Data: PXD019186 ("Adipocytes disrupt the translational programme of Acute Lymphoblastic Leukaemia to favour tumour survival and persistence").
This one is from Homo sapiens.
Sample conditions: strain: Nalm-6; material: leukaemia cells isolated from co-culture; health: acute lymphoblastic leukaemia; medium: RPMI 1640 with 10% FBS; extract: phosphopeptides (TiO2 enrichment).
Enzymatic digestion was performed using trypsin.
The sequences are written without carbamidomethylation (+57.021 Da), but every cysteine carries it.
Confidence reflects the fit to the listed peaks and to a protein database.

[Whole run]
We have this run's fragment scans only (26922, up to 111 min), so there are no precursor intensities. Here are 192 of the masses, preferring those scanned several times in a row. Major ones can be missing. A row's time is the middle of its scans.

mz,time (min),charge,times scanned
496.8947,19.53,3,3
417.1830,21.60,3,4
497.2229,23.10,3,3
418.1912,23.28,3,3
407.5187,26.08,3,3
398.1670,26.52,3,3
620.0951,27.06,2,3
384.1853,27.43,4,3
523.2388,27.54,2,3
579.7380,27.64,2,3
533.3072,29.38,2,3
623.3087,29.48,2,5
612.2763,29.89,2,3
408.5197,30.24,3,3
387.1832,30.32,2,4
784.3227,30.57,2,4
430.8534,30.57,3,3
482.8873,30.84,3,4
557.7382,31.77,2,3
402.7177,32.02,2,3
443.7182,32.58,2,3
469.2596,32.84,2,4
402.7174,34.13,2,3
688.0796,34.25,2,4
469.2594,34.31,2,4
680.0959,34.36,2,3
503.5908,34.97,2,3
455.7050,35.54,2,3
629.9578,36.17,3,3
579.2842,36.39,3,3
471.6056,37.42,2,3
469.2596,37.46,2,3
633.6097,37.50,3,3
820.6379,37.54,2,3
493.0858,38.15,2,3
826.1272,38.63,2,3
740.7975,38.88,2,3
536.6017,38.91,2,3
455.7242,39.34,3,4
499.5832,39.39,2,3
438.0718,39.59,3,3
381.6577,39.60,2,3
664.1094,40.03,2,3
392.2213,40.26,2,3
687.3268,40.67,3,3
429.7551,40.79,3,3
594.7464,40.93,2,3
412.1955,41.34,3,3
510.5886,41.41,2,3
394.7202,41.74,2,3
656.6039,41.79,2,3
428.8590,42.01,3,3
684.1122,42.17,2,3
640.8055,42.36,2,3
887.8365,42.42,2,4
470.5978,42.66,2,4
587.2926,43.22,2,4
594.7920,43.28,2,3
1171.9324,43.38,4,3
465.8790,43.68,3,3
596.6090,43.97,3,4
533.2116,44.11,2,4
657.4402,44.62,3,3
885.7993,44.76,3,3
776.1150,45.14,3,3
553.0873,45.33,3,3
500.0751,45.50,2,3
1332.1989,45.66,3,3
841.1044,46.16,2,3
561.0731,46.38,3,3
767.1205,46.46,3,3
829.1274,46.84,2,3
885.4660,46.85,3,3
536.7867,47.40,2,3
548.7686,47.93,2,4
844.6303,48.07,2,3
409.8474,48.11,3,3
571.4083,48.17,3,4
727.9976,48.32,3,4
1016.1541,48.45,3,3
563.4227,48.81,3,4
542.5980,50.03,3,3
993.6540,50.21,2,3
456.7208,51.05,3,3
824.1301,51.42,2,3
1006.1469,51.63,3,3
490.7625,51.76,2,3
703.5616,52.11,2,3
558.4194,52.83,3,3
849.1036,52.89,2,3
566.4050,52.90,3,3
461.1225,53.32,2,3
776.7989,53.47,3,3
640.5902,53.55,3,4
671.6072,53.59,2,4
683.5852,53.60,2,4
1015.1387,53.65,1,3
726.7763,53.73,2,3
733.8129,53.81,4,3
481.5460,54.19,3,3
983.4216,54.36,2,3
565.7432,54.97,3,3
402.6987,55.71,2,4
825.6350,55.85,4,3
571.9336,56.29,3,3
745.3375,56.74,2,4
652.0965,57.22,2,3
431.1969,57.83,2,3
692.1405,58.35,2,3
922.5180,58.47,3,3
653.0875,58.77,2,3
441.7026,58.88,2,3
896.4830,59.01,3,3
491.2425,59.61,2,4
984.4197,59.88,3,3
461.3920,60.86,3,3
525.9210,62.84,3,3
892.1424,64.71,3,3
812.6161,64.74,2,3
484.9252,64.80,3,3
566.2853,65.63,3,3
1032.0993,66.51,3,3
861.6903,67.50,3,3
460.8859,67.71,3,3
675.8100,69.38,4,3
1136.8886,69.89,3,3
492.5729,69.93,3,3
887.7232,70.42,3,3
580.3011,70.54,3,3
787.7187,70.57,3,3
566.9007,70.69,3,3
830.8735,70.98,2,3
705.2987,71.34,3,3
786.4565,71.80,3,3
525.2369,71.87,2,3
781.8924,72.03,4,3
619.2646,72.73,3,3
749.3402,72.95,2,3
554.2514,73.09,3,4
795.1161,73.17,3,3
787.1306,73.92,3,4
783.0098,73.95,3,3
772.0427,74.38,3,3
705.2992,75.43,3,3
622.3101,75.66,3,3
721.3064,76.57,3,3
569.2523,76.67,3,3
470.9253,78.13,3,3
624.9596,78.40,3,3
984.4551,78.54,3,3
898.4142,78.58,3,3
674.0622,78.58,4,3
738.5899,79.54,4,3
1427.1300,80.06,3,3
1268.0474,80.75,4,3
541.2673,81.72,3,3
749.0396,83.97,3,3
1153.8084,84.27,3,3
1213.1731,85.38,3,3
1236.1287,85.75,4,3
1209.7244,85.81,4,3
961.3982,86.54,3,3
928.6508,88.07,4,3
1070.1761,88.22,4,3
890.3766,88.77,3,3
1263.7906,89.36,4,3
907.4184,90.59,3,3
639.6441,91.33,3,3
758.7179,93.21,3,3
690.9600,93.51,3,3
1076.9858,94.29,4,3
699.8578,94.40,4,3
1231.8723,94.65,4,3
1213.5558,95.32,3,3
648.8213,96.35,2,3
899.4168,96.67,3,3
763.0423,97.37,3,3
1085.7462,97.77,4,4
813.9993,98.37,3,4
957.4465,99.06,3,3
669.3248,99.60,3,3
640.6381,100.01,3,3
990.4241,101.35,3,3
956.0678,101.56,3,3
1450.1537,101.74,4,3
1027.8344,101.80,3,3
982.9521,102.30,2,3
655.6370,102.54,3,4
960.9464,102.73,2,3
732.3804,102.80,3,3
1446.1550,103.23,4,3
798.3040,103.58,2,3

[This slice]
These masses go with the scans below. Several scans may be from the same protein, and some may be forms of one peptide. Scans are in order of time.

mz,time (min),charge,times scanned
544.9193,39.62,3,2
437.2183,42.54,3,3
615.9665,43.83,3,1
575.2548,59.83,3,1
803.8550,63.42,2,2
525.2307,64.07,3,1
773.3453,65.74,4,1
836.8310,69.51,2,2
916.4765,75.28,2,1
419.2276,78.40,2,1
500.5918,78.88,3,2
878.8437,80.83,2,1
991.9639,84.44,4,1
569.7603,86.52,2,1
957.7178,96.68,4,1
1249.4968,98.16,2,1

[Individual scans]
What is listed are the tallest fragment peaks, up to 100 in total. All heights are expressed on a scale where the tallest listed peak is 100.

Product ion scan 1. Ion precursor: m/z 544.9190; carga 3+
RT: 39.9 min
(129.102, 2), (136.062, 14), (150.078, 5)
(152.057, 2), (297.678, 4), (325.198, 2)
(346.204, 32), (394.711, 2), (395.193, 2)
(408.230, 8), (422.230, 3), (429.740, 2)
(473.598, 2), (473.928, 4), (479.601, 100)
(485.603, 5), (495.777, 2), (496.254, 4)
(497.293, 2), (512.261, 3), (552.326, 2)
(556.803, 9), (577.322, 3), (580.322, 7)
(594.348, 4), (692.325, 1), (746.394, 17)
Shortlist: {"APRPSAPS(ph)PPPRS(ph)R": "90%"}
Protein: LysM and putative peptidoglycan-binding domain-containing protein 2 (LYSMD2, Q8IV50)
Fragment assignments:
297.678 → y5-H3PO4^2+
325.198 → b3
346.204 → y6-H3PO4^2+
395.193 → y6^2+
422.230 → b9-H3PO4^2+
497.293 → y4-H3PO4
512.261 → precursor-H3PO4^3+
552.326 → a6
580.322 → b6
594.348 → y5-H3PO4
692.325 → y5
746.394 → b8-H3PO4

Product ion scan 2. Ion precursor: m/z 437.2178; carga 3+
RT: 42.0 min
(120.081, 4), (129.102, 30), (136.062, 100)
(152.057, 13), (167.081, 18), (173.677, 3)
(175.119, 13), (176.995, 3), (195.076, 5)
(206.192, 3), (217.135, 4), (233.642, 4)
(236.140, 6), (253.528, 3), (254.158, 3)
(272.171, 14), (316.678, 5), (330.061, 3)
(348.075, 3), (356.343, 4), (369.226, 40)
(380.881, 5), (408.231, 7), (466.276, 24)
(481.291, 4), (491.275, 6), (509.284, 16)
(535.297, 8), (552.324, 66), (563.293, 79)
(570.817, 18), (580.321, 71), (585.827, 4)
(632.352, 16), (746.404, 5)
Compared with scan 1, the neutral mass is about 323.10 Da lighter. The peaks in common include that scan's b6. Moved by the same mass, divided by the ion's charge: that scan's y5 to 369.226 (y3 here), y6^2+ to 233.642 (y4^2+ here).
Shortlist: {"APRPSAPS(ph)PPPR": "99%"}
Protein: LysM and putative peptidoglycan-binding domain-containing protein 2 (LYSMD2, Q8IV50)
Fragment assignments:
175.119 → y1
233.642 → y4^2+
254.158 → y2-H2O
272.171 → y2
316.678 → y6-H3PO4^2+
369.226 → y3
466.276 → y4
481.291 → a5
491.275 → b5-H2O
509.284 → b5
535.297 → y5-H3PO4
552.324 → a6
563.293 → b6-NH3
570.817 → y11-H3PO4^2+
580.321 → b6
632.352 → y6-H3PO4

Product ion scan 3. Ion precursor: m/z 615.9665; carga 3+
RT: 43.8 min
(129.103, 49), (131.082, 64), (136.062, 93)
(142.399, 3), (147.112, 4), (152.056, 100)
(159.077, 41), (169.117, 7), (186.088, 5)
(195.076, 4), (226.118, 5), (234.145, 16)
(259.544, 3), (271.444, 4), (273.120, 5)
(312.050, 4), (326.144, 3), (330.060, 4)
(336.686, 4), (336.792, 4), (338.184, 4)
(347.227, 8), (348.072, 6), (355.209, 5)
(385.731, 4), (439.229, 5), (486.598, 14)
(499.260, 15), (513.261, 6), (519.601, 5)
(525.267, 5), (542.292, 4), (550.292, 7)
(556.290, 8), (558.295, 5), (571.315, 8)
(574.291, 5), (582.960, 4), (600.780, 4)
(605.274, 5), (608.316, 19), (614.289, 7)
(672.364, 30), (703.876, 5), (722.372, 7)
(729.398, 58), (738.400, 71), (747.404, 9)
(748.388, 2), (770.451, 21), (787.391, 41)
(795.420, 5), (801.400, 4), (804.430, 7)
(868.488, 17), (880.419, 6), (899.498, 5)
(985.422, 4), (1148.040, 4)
Shortlist: {"SANPTRPSS(ph)PVTSHISK": "75%", "SANPTRPS(ph)SPVTSHISK": "20%"}
These differ only in where the modification sits.
Protein: Ubiquitin carboxyl-terminal hydrolase BAP1 (BAP1, Q92560)
Fragment assignments for the first candidate:
129.103 → y1-H2O
131.082 → a2
147.112 → y1
159.077 → b2
234.145 → y2
273.120 → b3
326.144 → internal TSH
336.686 → y6^2+
338.184 → internal SHI
347.227 → y3
355.209 → internal PTR
439.229 → internal TSHI
571.315 → y5
672.364 → y6
738.400 → y14-H3PO4^2+
787.391 → y14^2+
795.420 → y15-H3PO4^2+
801.400 → b16-H3PO4^2+
868.488 → y8
880.419 → b9-H3PO4

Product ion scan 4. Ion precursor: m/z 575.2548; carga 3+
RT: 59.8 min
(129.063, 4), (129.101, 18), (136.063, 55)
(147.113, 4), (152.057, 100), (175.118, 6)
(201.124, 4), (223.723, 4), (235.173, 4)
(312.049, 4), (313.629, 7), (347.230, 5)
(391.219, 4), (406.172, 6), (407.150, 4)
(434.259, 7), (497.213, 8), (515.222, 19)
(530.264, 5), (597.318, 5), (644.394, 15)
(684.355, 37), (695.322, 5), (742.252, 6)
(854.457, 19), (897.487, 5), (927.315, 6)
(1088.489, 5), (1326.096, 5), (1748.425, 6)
Shortlist: {"RSSS(ph)DEQGLSYSSLK": "35%", "RSS(ph)SDEQGLSYSSLK": "30%", "RS(ph)SSDEQGLSYSSLK": "30%"}
These differ only in where the modification sits.
Protein: Interleukin-1 receptor accessory protein (IL1RAP, Q9NPH3)
Fragment assignments for the first candidate:
129.101 → y1-H2O
147.113 → y1
347.230 → y3
434.259 → y4
515.222 → b5-H3PO4
597.318 → y5
684.355 → y6
854.457 → y8
927.315 → b8

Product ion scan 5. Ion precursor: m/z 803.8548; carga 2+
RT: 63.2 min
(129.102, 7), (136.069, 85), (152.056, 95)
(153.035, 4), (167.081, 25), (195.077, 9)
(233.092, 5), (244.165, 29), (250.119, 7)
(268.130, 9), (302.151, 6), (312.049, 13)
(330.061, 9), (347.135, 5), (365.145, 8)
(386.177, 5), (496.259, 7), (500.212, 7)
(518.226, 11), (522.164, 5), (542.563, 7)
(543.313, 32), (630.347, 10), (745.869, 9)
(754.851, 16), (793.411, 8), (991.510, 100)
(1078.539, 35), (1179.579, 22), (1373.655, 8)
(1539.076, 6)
Shortlist: {"YS(ph)PTSPTYSPTTPK": "99%"}
Protein: DNA-directed RNA polymerase II subunit RPB1 (POLR2A, P24928)
Fragment assignments:
129.102 → y1-H2O
233.092 → b2-H3PO4
244.165 → y2
496.259 → y9^2+
518.226 → b5-H3PO4
543.313 → y5
630.347 → y6
793.411 → y7
991.510 → y9
1078.539 → y10
1179.579 → y11

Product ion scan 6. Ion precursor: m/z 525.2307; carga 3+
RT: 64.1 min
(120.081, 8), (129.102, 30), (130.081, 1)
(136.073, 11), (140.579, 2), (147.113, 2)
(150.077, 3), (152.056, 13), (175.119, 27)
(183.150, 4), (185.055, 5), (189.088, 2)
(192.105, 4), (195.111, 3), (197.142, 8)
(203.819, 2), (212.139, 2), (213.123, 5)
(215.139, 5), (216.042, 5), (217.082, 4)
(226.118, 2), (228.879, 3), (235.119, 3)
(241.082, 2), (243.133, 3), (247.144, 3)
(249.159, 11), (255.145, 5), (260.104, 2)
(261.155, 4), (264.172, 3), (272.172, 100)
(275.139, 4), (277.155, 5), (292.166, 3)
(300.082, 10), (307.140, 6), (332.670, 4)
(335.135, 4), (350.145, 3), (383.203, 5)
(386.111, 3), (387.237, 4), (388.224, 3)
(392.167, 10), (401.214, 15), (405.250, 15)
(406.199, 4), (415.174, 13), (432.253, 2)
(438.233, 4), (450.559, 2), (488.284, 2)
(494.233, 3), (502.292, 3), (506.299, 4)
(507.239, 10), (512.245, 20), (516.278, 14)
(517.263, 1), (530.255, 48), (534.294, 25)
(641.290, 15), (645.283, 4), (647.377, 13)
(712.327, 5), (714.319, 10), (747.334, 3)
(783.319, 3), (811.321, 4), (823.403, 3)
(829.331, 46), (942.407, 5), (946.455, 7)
Shortlist: {"KYIEIDS(ph)DEEPR": "99%"}
Protein: Protein SDA1 homolog (SDAD1, Q9NVU7)
Fragment assignments:
136.073 → Imm-Y
175.119 → y1
192.105 → y3-H2O^2+
215.139 → internal IE-CO
243.133 → internal IE
249.159 → internal YI-CO
255.145 → y2-NH3
264.172 → a2
272.172 → y2
275.139 → b2-NH3
277.155 → internal YI
292.166 → b2
383.203 → y3-H2O
387.237 → b3-H2O
388.224 → b3-NH3
401.214 → y3
405.250 → b3
406.199 → internal YIE
415.174 → y7-H3PO4^2+
506.299 → a4
512.245 → y4-H2O
516.278 → b4-H2O
517.263 → b4-NH3
530.255 → y4
534.294 → b4
645.283 → y5
647.377 → b5
829.331 → y7-H3PO4
946.455 → b8-H3PO4

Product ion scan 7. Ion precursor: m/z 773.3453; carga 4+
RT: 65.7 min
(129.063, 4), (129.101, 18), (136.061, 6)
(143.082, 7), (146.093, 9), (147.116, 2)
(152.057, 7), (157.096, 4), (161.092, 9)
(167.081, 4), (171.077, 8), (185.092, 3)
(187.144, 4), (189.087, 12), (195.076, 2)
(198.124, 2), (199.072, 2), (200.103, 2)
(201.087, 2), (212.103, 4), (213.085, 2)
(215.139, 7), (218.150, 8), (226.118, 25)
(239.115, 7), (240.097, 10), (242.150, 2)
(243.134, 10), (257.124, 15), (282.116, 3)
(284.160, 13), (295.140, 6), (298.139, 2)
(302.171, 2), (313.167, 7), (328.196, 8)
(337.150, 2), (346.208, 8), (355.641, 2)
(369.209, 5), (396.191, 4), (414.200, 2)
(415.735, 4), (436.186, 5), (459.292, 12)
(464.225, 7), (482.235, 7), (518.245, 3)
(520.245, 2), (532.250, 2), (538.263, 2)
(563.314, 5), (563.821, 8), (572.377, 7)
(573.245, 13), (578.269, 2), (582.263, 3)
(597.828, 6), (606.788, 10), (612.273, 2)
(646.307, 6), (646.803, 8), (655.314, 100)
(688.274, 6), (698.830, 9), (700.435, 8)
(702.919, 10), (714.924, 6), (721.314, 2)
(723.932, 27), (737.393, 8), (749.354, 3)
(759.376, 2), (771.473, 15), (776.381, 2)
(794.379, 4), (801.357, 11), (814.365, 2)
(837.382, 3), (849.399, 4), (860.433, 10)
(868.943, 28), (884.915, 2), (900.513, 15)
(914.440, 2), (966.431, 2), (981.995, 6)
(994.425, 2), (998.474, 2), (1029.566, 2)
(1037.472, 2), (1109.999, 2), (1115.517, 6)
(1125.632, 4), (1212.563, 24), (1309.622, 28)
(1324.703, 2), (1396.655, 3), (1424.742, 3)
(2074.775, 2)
Shortlist: {"STLESEKPGS(ph)PEAAETSPPSNIIDHCEK": "98%"}
Protein: Remodeling and spacing factor 1 (RSF1, Q96T23)
Fragment assignments:
129.101 → y1-H2O
147.116 → y1
161.092 → a2
171.077 → b2-H2O
189.087 → b2
284.160 → b3-H2O
298.139 → internal PEA
302.171 → b3
396.191 → internal PPSN
436.186 → y3
518.245 → b5
573.245 → y4
606.788 → y10^2+
646.307 → y11-H2O^2+
646.803 → y11-NH3^2+
655.314 → y11^2+
688.274 → y5
698.830 → y12^2+
721.314 → y19^3+
749.354 → y13^2+
801.357 → y6
849.399 → y15^2+
884.915 → y16^2+
914.440 → y7
998.474 → b10-H3PO4
1115.517 → y9
1212.563 → y10
1309.622 → y11
1396.655 → y12

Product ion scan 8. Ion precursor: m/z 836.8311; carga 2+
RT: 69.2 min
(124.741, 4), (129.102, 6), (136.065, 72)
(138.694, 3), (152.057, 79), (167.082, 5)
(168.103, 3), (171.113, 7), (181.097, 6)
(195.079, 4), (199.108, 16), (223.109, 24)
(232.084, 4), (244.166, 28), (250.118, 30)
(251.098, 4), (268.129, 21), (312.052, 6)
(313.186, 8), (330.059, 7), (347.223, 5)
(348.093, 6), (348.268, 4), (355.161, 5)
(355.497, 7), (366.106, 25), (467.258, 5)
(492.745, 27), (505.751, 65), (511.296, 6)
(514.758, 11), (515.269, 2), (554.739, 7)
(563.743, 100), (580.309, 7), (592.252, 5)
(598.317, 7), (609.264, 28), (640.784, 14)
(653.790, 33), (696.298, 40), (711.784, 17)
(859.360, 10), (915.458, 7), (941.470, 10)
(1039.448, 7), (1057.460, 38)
Shortlist: {"YSPTS(ph)PTYSPTS(ph)PK": "85%", "YSPT(ph)SPTYSPTS(ph)PK": "10%"}
These differ only in where the modification sits.
Protein: DNA-directed RNA polymerase II subunit RPB1 (POLR2A, P24928)
Fragment assignments for the first candidate:
129.102 → y1-H2O
223.109 → a2
244.166 → y2
313.186 → y3-H3PO4
348.093 → internal PTS(ph)-H2O
366.106 → internal PTS(ph)
563.743 → y10-H3PO4^2+
598.317 → y6-H3PO4
609.264 → y5
696.298 → y6
711.784 → y12^2+
859.360 → y7
1039.448 → y9-H2O
1057.460 → y9

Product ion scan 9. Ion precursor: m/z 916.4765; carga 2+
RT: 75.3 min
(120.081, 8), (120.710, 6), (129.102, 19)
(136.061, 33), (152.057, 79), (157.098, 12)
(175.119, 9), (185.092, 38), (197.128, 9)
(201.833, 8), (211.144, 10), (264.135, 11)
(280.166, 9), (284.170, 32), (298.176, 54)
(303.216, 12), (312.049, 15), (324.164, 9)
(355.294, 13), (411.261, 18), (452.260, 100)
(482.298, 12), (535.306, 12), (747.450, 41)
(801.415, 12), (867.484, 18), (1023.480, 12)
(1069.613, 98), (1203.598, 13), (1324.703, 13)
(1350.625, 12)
Shortlist: {"SPLLAGGS(ph)PPQPVVPAHK": "90%"}
Protein: Nucleoporin NUP35 (NUP35, Q8NFH5)
Fragment assignments:
129.102 → y1-H2O
157.098 → a2
185.092 → b2
197.128 → internal PV
211.144 → internal PL
280.166 → b3-H2O
284.170 → y2
298.176 → b3
411.261 → b4
452.260 → y4
482.298 → b5
535.306 → y10^2+
747.450 → y7
867.484 → precursor-H3PO4^2+
1069.613 → y10

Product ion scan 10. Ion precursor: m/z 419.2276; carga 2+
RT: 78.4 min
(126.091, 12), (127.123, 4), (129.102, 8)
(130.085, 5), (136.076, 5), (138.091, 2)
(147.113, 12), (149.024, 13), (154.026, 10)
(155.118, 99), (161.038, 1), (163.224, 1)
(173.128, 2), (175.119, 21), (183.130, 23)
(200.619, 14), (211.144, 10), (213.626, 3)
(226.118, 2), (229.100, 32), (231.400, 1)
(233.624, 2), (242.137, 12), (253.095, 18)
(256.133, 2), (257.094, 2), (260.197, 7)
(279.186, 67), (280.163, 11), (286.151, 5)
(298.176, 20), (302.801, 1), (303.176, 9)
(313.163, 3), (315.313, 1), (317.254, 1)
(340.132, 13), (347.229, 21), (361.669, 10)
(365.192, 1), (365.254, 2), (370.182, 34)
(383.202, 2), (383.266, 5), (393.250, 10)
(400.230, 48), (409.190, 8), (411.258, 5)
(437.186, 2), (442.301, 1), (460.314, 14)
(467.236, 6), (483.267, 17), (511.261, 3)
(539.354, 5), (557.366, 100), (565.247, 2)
Shortlist: {"S(ph)IPLSIK": "85%", "something else": "15%"}
Protein: Ubiquitin carboxyl-terminal hydrolase BAP1 (BAP1, Q92560) (or a close relative)
Fragment assignments:
129.102 → y1-H2O
130.085 → y1-NH3
147.113 → y1
253.095 → a2
260.197 → y2
279.186 → y5^2+
280.163 → b3-H3PO4
298.176 → internal PLS
347.229 → y3
393.250 → b4-H3PO4
411.258 → internal IPLS
442.301 → y4-H2O
460.314 → y4
539.354 → y5-H2O
557.366 → y5

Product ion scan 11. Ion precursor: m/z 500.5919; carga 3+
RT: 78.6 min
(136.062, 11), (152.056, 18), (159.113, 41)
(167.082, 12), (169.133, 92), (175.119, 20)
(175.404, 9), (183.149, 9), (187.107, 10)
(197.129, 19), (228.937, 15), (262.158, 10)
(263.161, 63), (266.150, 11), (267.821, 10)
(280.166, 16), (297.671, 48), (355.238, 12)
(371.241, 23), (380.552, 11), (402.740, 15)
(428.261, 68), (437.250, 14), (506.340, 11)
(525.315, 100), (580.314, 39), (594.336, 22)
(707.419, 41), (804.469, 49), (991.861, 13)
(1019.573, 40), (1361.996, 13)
Shortlist: {"PVSVAGSPLS(ph)PGPVR": "99%"}
Protein: Insulin receptor substrate 2 (IRS2, Q9Y4H2)
Fragment assignments:
159.113 → internal VS-CO
169.133 → a2
175.119 → y1
187.107 → internal VS
197.129 → b2
263.161 → y5^2+
266.150 → b3-H2O
297.671 → y6-H3PO4^2+
371.241 → y3
402.740 → y8-H3PO4^2+
428.261 → y4
525.315 → y5
580.314 → b7-H2O
594.336 → y6-H3PO4
707.419 → y7-H3PO4
804.469 → y8-H3PO4
1019.573 → y11-H3PO4

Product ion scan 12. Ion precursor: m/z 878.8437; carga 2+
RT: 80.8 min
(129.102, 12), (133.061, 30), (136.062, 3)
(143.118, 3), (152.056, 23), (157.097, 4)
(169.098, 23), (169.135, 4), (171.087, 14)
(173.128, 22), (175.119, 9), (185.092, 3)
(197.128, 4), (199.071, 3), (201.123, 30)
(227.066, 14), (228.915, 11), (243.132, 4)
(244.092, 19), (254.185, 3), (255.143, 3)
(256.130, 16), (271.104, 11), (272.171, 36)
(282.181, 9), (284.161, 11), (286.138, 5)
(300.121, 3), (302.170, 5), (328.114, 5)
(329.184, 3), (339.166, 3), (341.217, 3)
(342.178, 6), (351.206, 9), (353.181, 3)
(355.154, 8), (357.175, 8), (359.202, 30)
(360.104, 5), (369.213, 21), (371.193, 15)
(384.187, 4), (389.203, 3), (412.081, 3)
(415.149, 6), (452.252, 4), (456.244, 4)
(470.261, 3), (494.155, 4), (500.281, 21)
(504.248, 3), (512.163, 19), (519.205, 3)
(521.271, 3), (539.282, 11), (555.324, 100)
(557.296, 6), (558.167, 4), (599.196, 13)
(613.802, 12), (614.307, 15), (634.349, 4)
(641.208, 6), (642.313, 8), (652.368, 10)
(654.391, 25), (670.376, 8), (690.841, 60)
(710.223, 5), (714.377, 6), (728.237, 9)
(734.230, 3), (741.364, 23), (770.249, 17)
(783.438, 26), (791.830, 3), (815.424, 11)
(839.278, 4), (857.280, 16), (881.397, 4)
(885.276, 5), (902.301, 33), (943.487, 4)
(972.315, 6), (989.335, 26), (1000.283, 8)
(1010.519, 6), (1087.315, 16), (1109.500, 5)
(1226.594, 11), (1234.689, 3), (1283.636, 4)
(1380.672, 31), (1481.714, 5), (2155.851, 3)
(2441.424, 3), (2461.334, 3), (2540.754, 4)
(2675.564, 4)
Shortlist: {"SLTSPAISPDDS(ph)DEEN": "85%", "something else": "15%"}
Protein: DNA-directed RNA polymerase II subunit RPB1 (POLR2A, P24928)
Fragment assignments:
133.061 → y1
173.128 → a2
201.123 → b2
244.092 → y2-H2O
256.130 → internal SPA
282.181 → internal PAI
284.161 → b3-H2O
286.138 → internal TSP
300.121 → internal SPD
302.170 → b3
328.114 → internal PDD
357.175 → internal TSPA
369.213 → internal SPAI
371.193 → b4-H2O
389.203 → b4
415.149 → internal SPDD
539.282 → b6-H2O
557.296 → b6
652.368 → b7-H2O
670.376 → b7
902.301 → y8-H3PO4
989.335 → y9-H3PO4
1000.283 → y8
1087.315 → y9

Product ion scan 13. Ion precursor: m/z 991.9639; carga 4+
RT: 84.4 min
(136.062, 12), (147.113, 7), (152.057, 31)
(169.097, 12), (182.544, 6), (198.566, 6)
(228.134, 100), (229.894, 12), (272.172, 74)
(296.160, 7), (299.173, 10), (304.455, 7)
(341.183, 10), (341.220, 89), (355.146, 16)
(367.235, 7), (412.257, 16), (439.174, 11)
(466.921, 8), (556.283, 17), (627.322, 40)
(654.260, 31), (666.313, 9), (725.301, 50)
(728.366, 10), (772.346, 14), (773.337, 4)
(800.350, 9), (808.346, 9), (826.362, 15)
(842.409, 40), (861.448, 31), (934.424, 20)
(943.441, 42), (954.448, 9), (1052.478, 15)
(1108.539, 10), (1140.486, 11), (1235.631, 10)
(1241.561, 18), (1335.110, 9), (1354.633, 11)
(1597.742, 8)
Shortlist: {"LNLAPAATTSNEPSGNNPPTHLSLDPTNAENTASQS(ph)PR": "85%", "something else": "15%"}
Protein: Death domain-associated protein 6 (DAXX, Q9UER7)
Fragment assignments:
169.097 → internal AP
228.134 → b2
272.172 → y2
296.160 → internal PPT
299.173 → internal NLA
341.183 → internal PAAT
341.220 → b3
412.257 → b4
439.174 → y3
556.283 → y5-H3PO4
627.322 → y6-H3PO4
654.260 → y5
725.301 → y6
728.366 → y7-H3PO4
808.346 → y7-H2O
826.362 → y7
842.409 → y8-H3PO4
1140.486 → y10
1354.633 → y13-H3PO4

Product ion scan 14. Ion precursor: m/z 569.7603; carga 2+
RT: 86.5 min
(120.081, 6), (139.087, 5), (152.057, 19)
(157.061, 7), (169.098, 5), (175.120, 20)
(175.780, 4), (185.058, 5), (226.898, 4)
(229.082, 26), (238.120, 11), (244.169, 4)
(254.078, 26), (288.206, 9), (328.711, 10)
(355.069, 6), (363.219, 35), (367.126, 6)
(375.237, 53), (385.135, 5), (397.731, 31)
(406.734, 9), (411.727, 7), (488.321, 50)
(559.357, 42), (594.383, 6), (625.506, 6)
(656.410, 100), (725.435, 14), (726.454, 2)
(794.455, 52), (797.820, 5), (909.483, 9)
Shortlist: {"(ac)-ADSS(ph)PALSLR": "99%"}
Protein: LysM and putative peptidoglycan-binding domain-containing protein 2 (LYSMD2, Q8IV50)
Fragment assignments:
169.098 → internal PA
175.120 → y1
229.082 → b2
288.206 → y2
328.711 → y6^2+
363.219 → y7-H3PO4^2+
375.237 → y3
385.135 → b4-H3PO4
406.734 → y8-H3PO4^2+
488.321 → y4
559.357 → y5
656.410 → y6
725.435 → y7-H3PO4

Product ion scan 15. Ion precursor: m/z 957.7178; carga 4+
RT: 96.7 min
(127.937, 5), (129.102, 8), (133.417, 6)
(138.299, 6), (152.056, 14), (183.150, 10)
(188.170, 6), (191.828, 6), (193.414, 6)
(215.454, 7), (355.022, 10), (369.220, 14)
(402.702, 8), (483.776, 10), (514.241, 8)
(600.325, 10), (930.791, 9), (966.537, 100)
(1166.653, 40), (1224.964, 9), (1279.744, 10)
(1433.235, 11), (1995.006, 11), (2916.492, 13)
Shortlist: {"GTPLGTPATS(ph)PPPAPLCHSDDYVHISLPQATVTPPR": "25%", "GTPLGT(ph)PATSPPPAPLCHSDDYVHISLPQATVTPPR": "15%", "GT(ph)PLGTPATSPPPAPLCHSDDYVHISLPQATVTPPR": "15%", "something else": "45%"}
These differ only in where the modification sits.
Protein: Hamartin (TSC1, Q92574), if the peptide is right
Fragment assignments for the first candidate:
369.220 → b4
483.776 → y9^2+
966.537 → y9
1166.653 → y11
1279.744 → y12
1433.235 → y26^2+

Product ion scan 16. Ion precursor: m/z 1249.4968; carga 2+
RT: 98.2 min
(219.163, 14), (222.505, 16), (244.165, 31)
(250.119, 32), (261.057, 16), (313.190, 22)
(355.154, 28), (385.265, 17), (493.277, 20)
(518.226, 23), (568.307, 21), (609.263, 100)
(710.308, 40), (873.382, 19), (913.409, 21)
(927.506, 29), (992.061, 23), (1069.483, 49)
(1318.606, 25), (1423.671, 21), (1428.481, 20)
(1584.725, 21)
Shortlist: {"YS(ph)PTSPTYS(ph)PTSPVYTPT(ph)SPK": "40%", "YS(ph)PTSPTYSPTS(ph)PVYTPT(ph)SPK": "25%", "Y(ph)S(ph)PTSPTYSPTSPVYTPTS(ph)PK": "15%", "something else": "20%"}
These differ only in where the modification sits.
Protein: DNA-directed RNA polymerase II subunit RPB1 (POLR2A, P24928), if the peptide is right
Fragment assignments for the first candidate:
244.165 → y2
313.190 → y3-H2O
518.226 → b5-H3PO4
609.263 → y5
710.308 → y6
873.382 → y7
1069.483 → y9
1423.671 → y13-H3PO4

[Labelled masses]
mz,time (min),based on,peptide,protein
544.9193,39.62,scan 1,APRPSAPS(ph)PPPRS(ph)R,LYSMD2
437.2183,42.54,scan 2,APRPSAPS(ph)PPPR,LYSMD2
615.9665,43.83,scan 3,SANPTRPSS(ph)PVTSHISK (site uncertain),BAP1
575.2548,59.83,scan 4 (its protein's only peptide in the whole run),RSSS(ph)DEQGLSYSSLK (site uncertain),IL1RAP (rests on one peptide)
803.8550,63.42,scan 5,YS(ph)PTSPTYSPTTPK,POLR2A
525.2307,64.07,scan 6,KYIEIDS(ph)DEEPR,SDAD1
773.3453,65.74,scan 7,STLESEKPGS(ph)PEAAETSPPSNIIDHCEK,RSF1
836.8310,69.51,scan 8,YSPTS(ph)PTYSPTS(ph)PK (site uncertain),POLR2A
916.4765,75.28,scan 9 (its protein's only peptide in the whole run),SPLLAGGS(ph)PPQPVVPAHK,NUP35 (rests on one peptide)
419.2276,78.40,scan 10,S(ph)IPLSIK,BAP1 (or a close relative)
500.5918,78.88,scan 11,PVSVAGSPLS(ph)PGPVR,IRS2
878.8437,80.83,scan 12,SLTSPAISPDDS(ph)DEEN,POLR2A
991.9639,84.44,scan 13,LNLAPAATTSNEPSGNNPPTHLSLDPTNAENTASQS(ph)PR,DAXX
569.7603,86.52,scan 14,(ac)-ADSS(ph)PALSLR,LYSMD2
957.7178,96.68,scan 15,GTPLGTPATS(ph)PPPAPLCHSDDYVHISLPQATVTPPR (only a guess),"TSC1, if the peptide is right"
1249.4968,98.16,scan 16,YS(ph)PTSPTYS(ph)PTSPVYTPT(ph)SPK (only a guess),"POLR2A, if the peptide is right"

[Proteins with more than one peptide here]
- Scans 1, 2 and 14: 3 peptides of LysM and putative peptidoglycan-binding domain-containing protein 2 (LYSMD2, Q8IV50). These scans cover residues 2-11 and 17-30 of its 215 residues.
- Scans 3 and 10: 2 peptides of Ubiquitin carboxyl-terminal hydrolase BAP1 (BAP1, Q92560). These scans cover residues 460-466 and 513-529 of its 729 residues. 1 of the peptides could also come from a close relative.
- Scans 5, 8 and 12: 3 peptides of DNA-directed RNA polymerase II subunit RPB1 (POLR2A, P24928). These scans cover residues 1874-1887, 1909-1922 and 1955-1970 of its 1970 residues. Scan 16 may belong here too.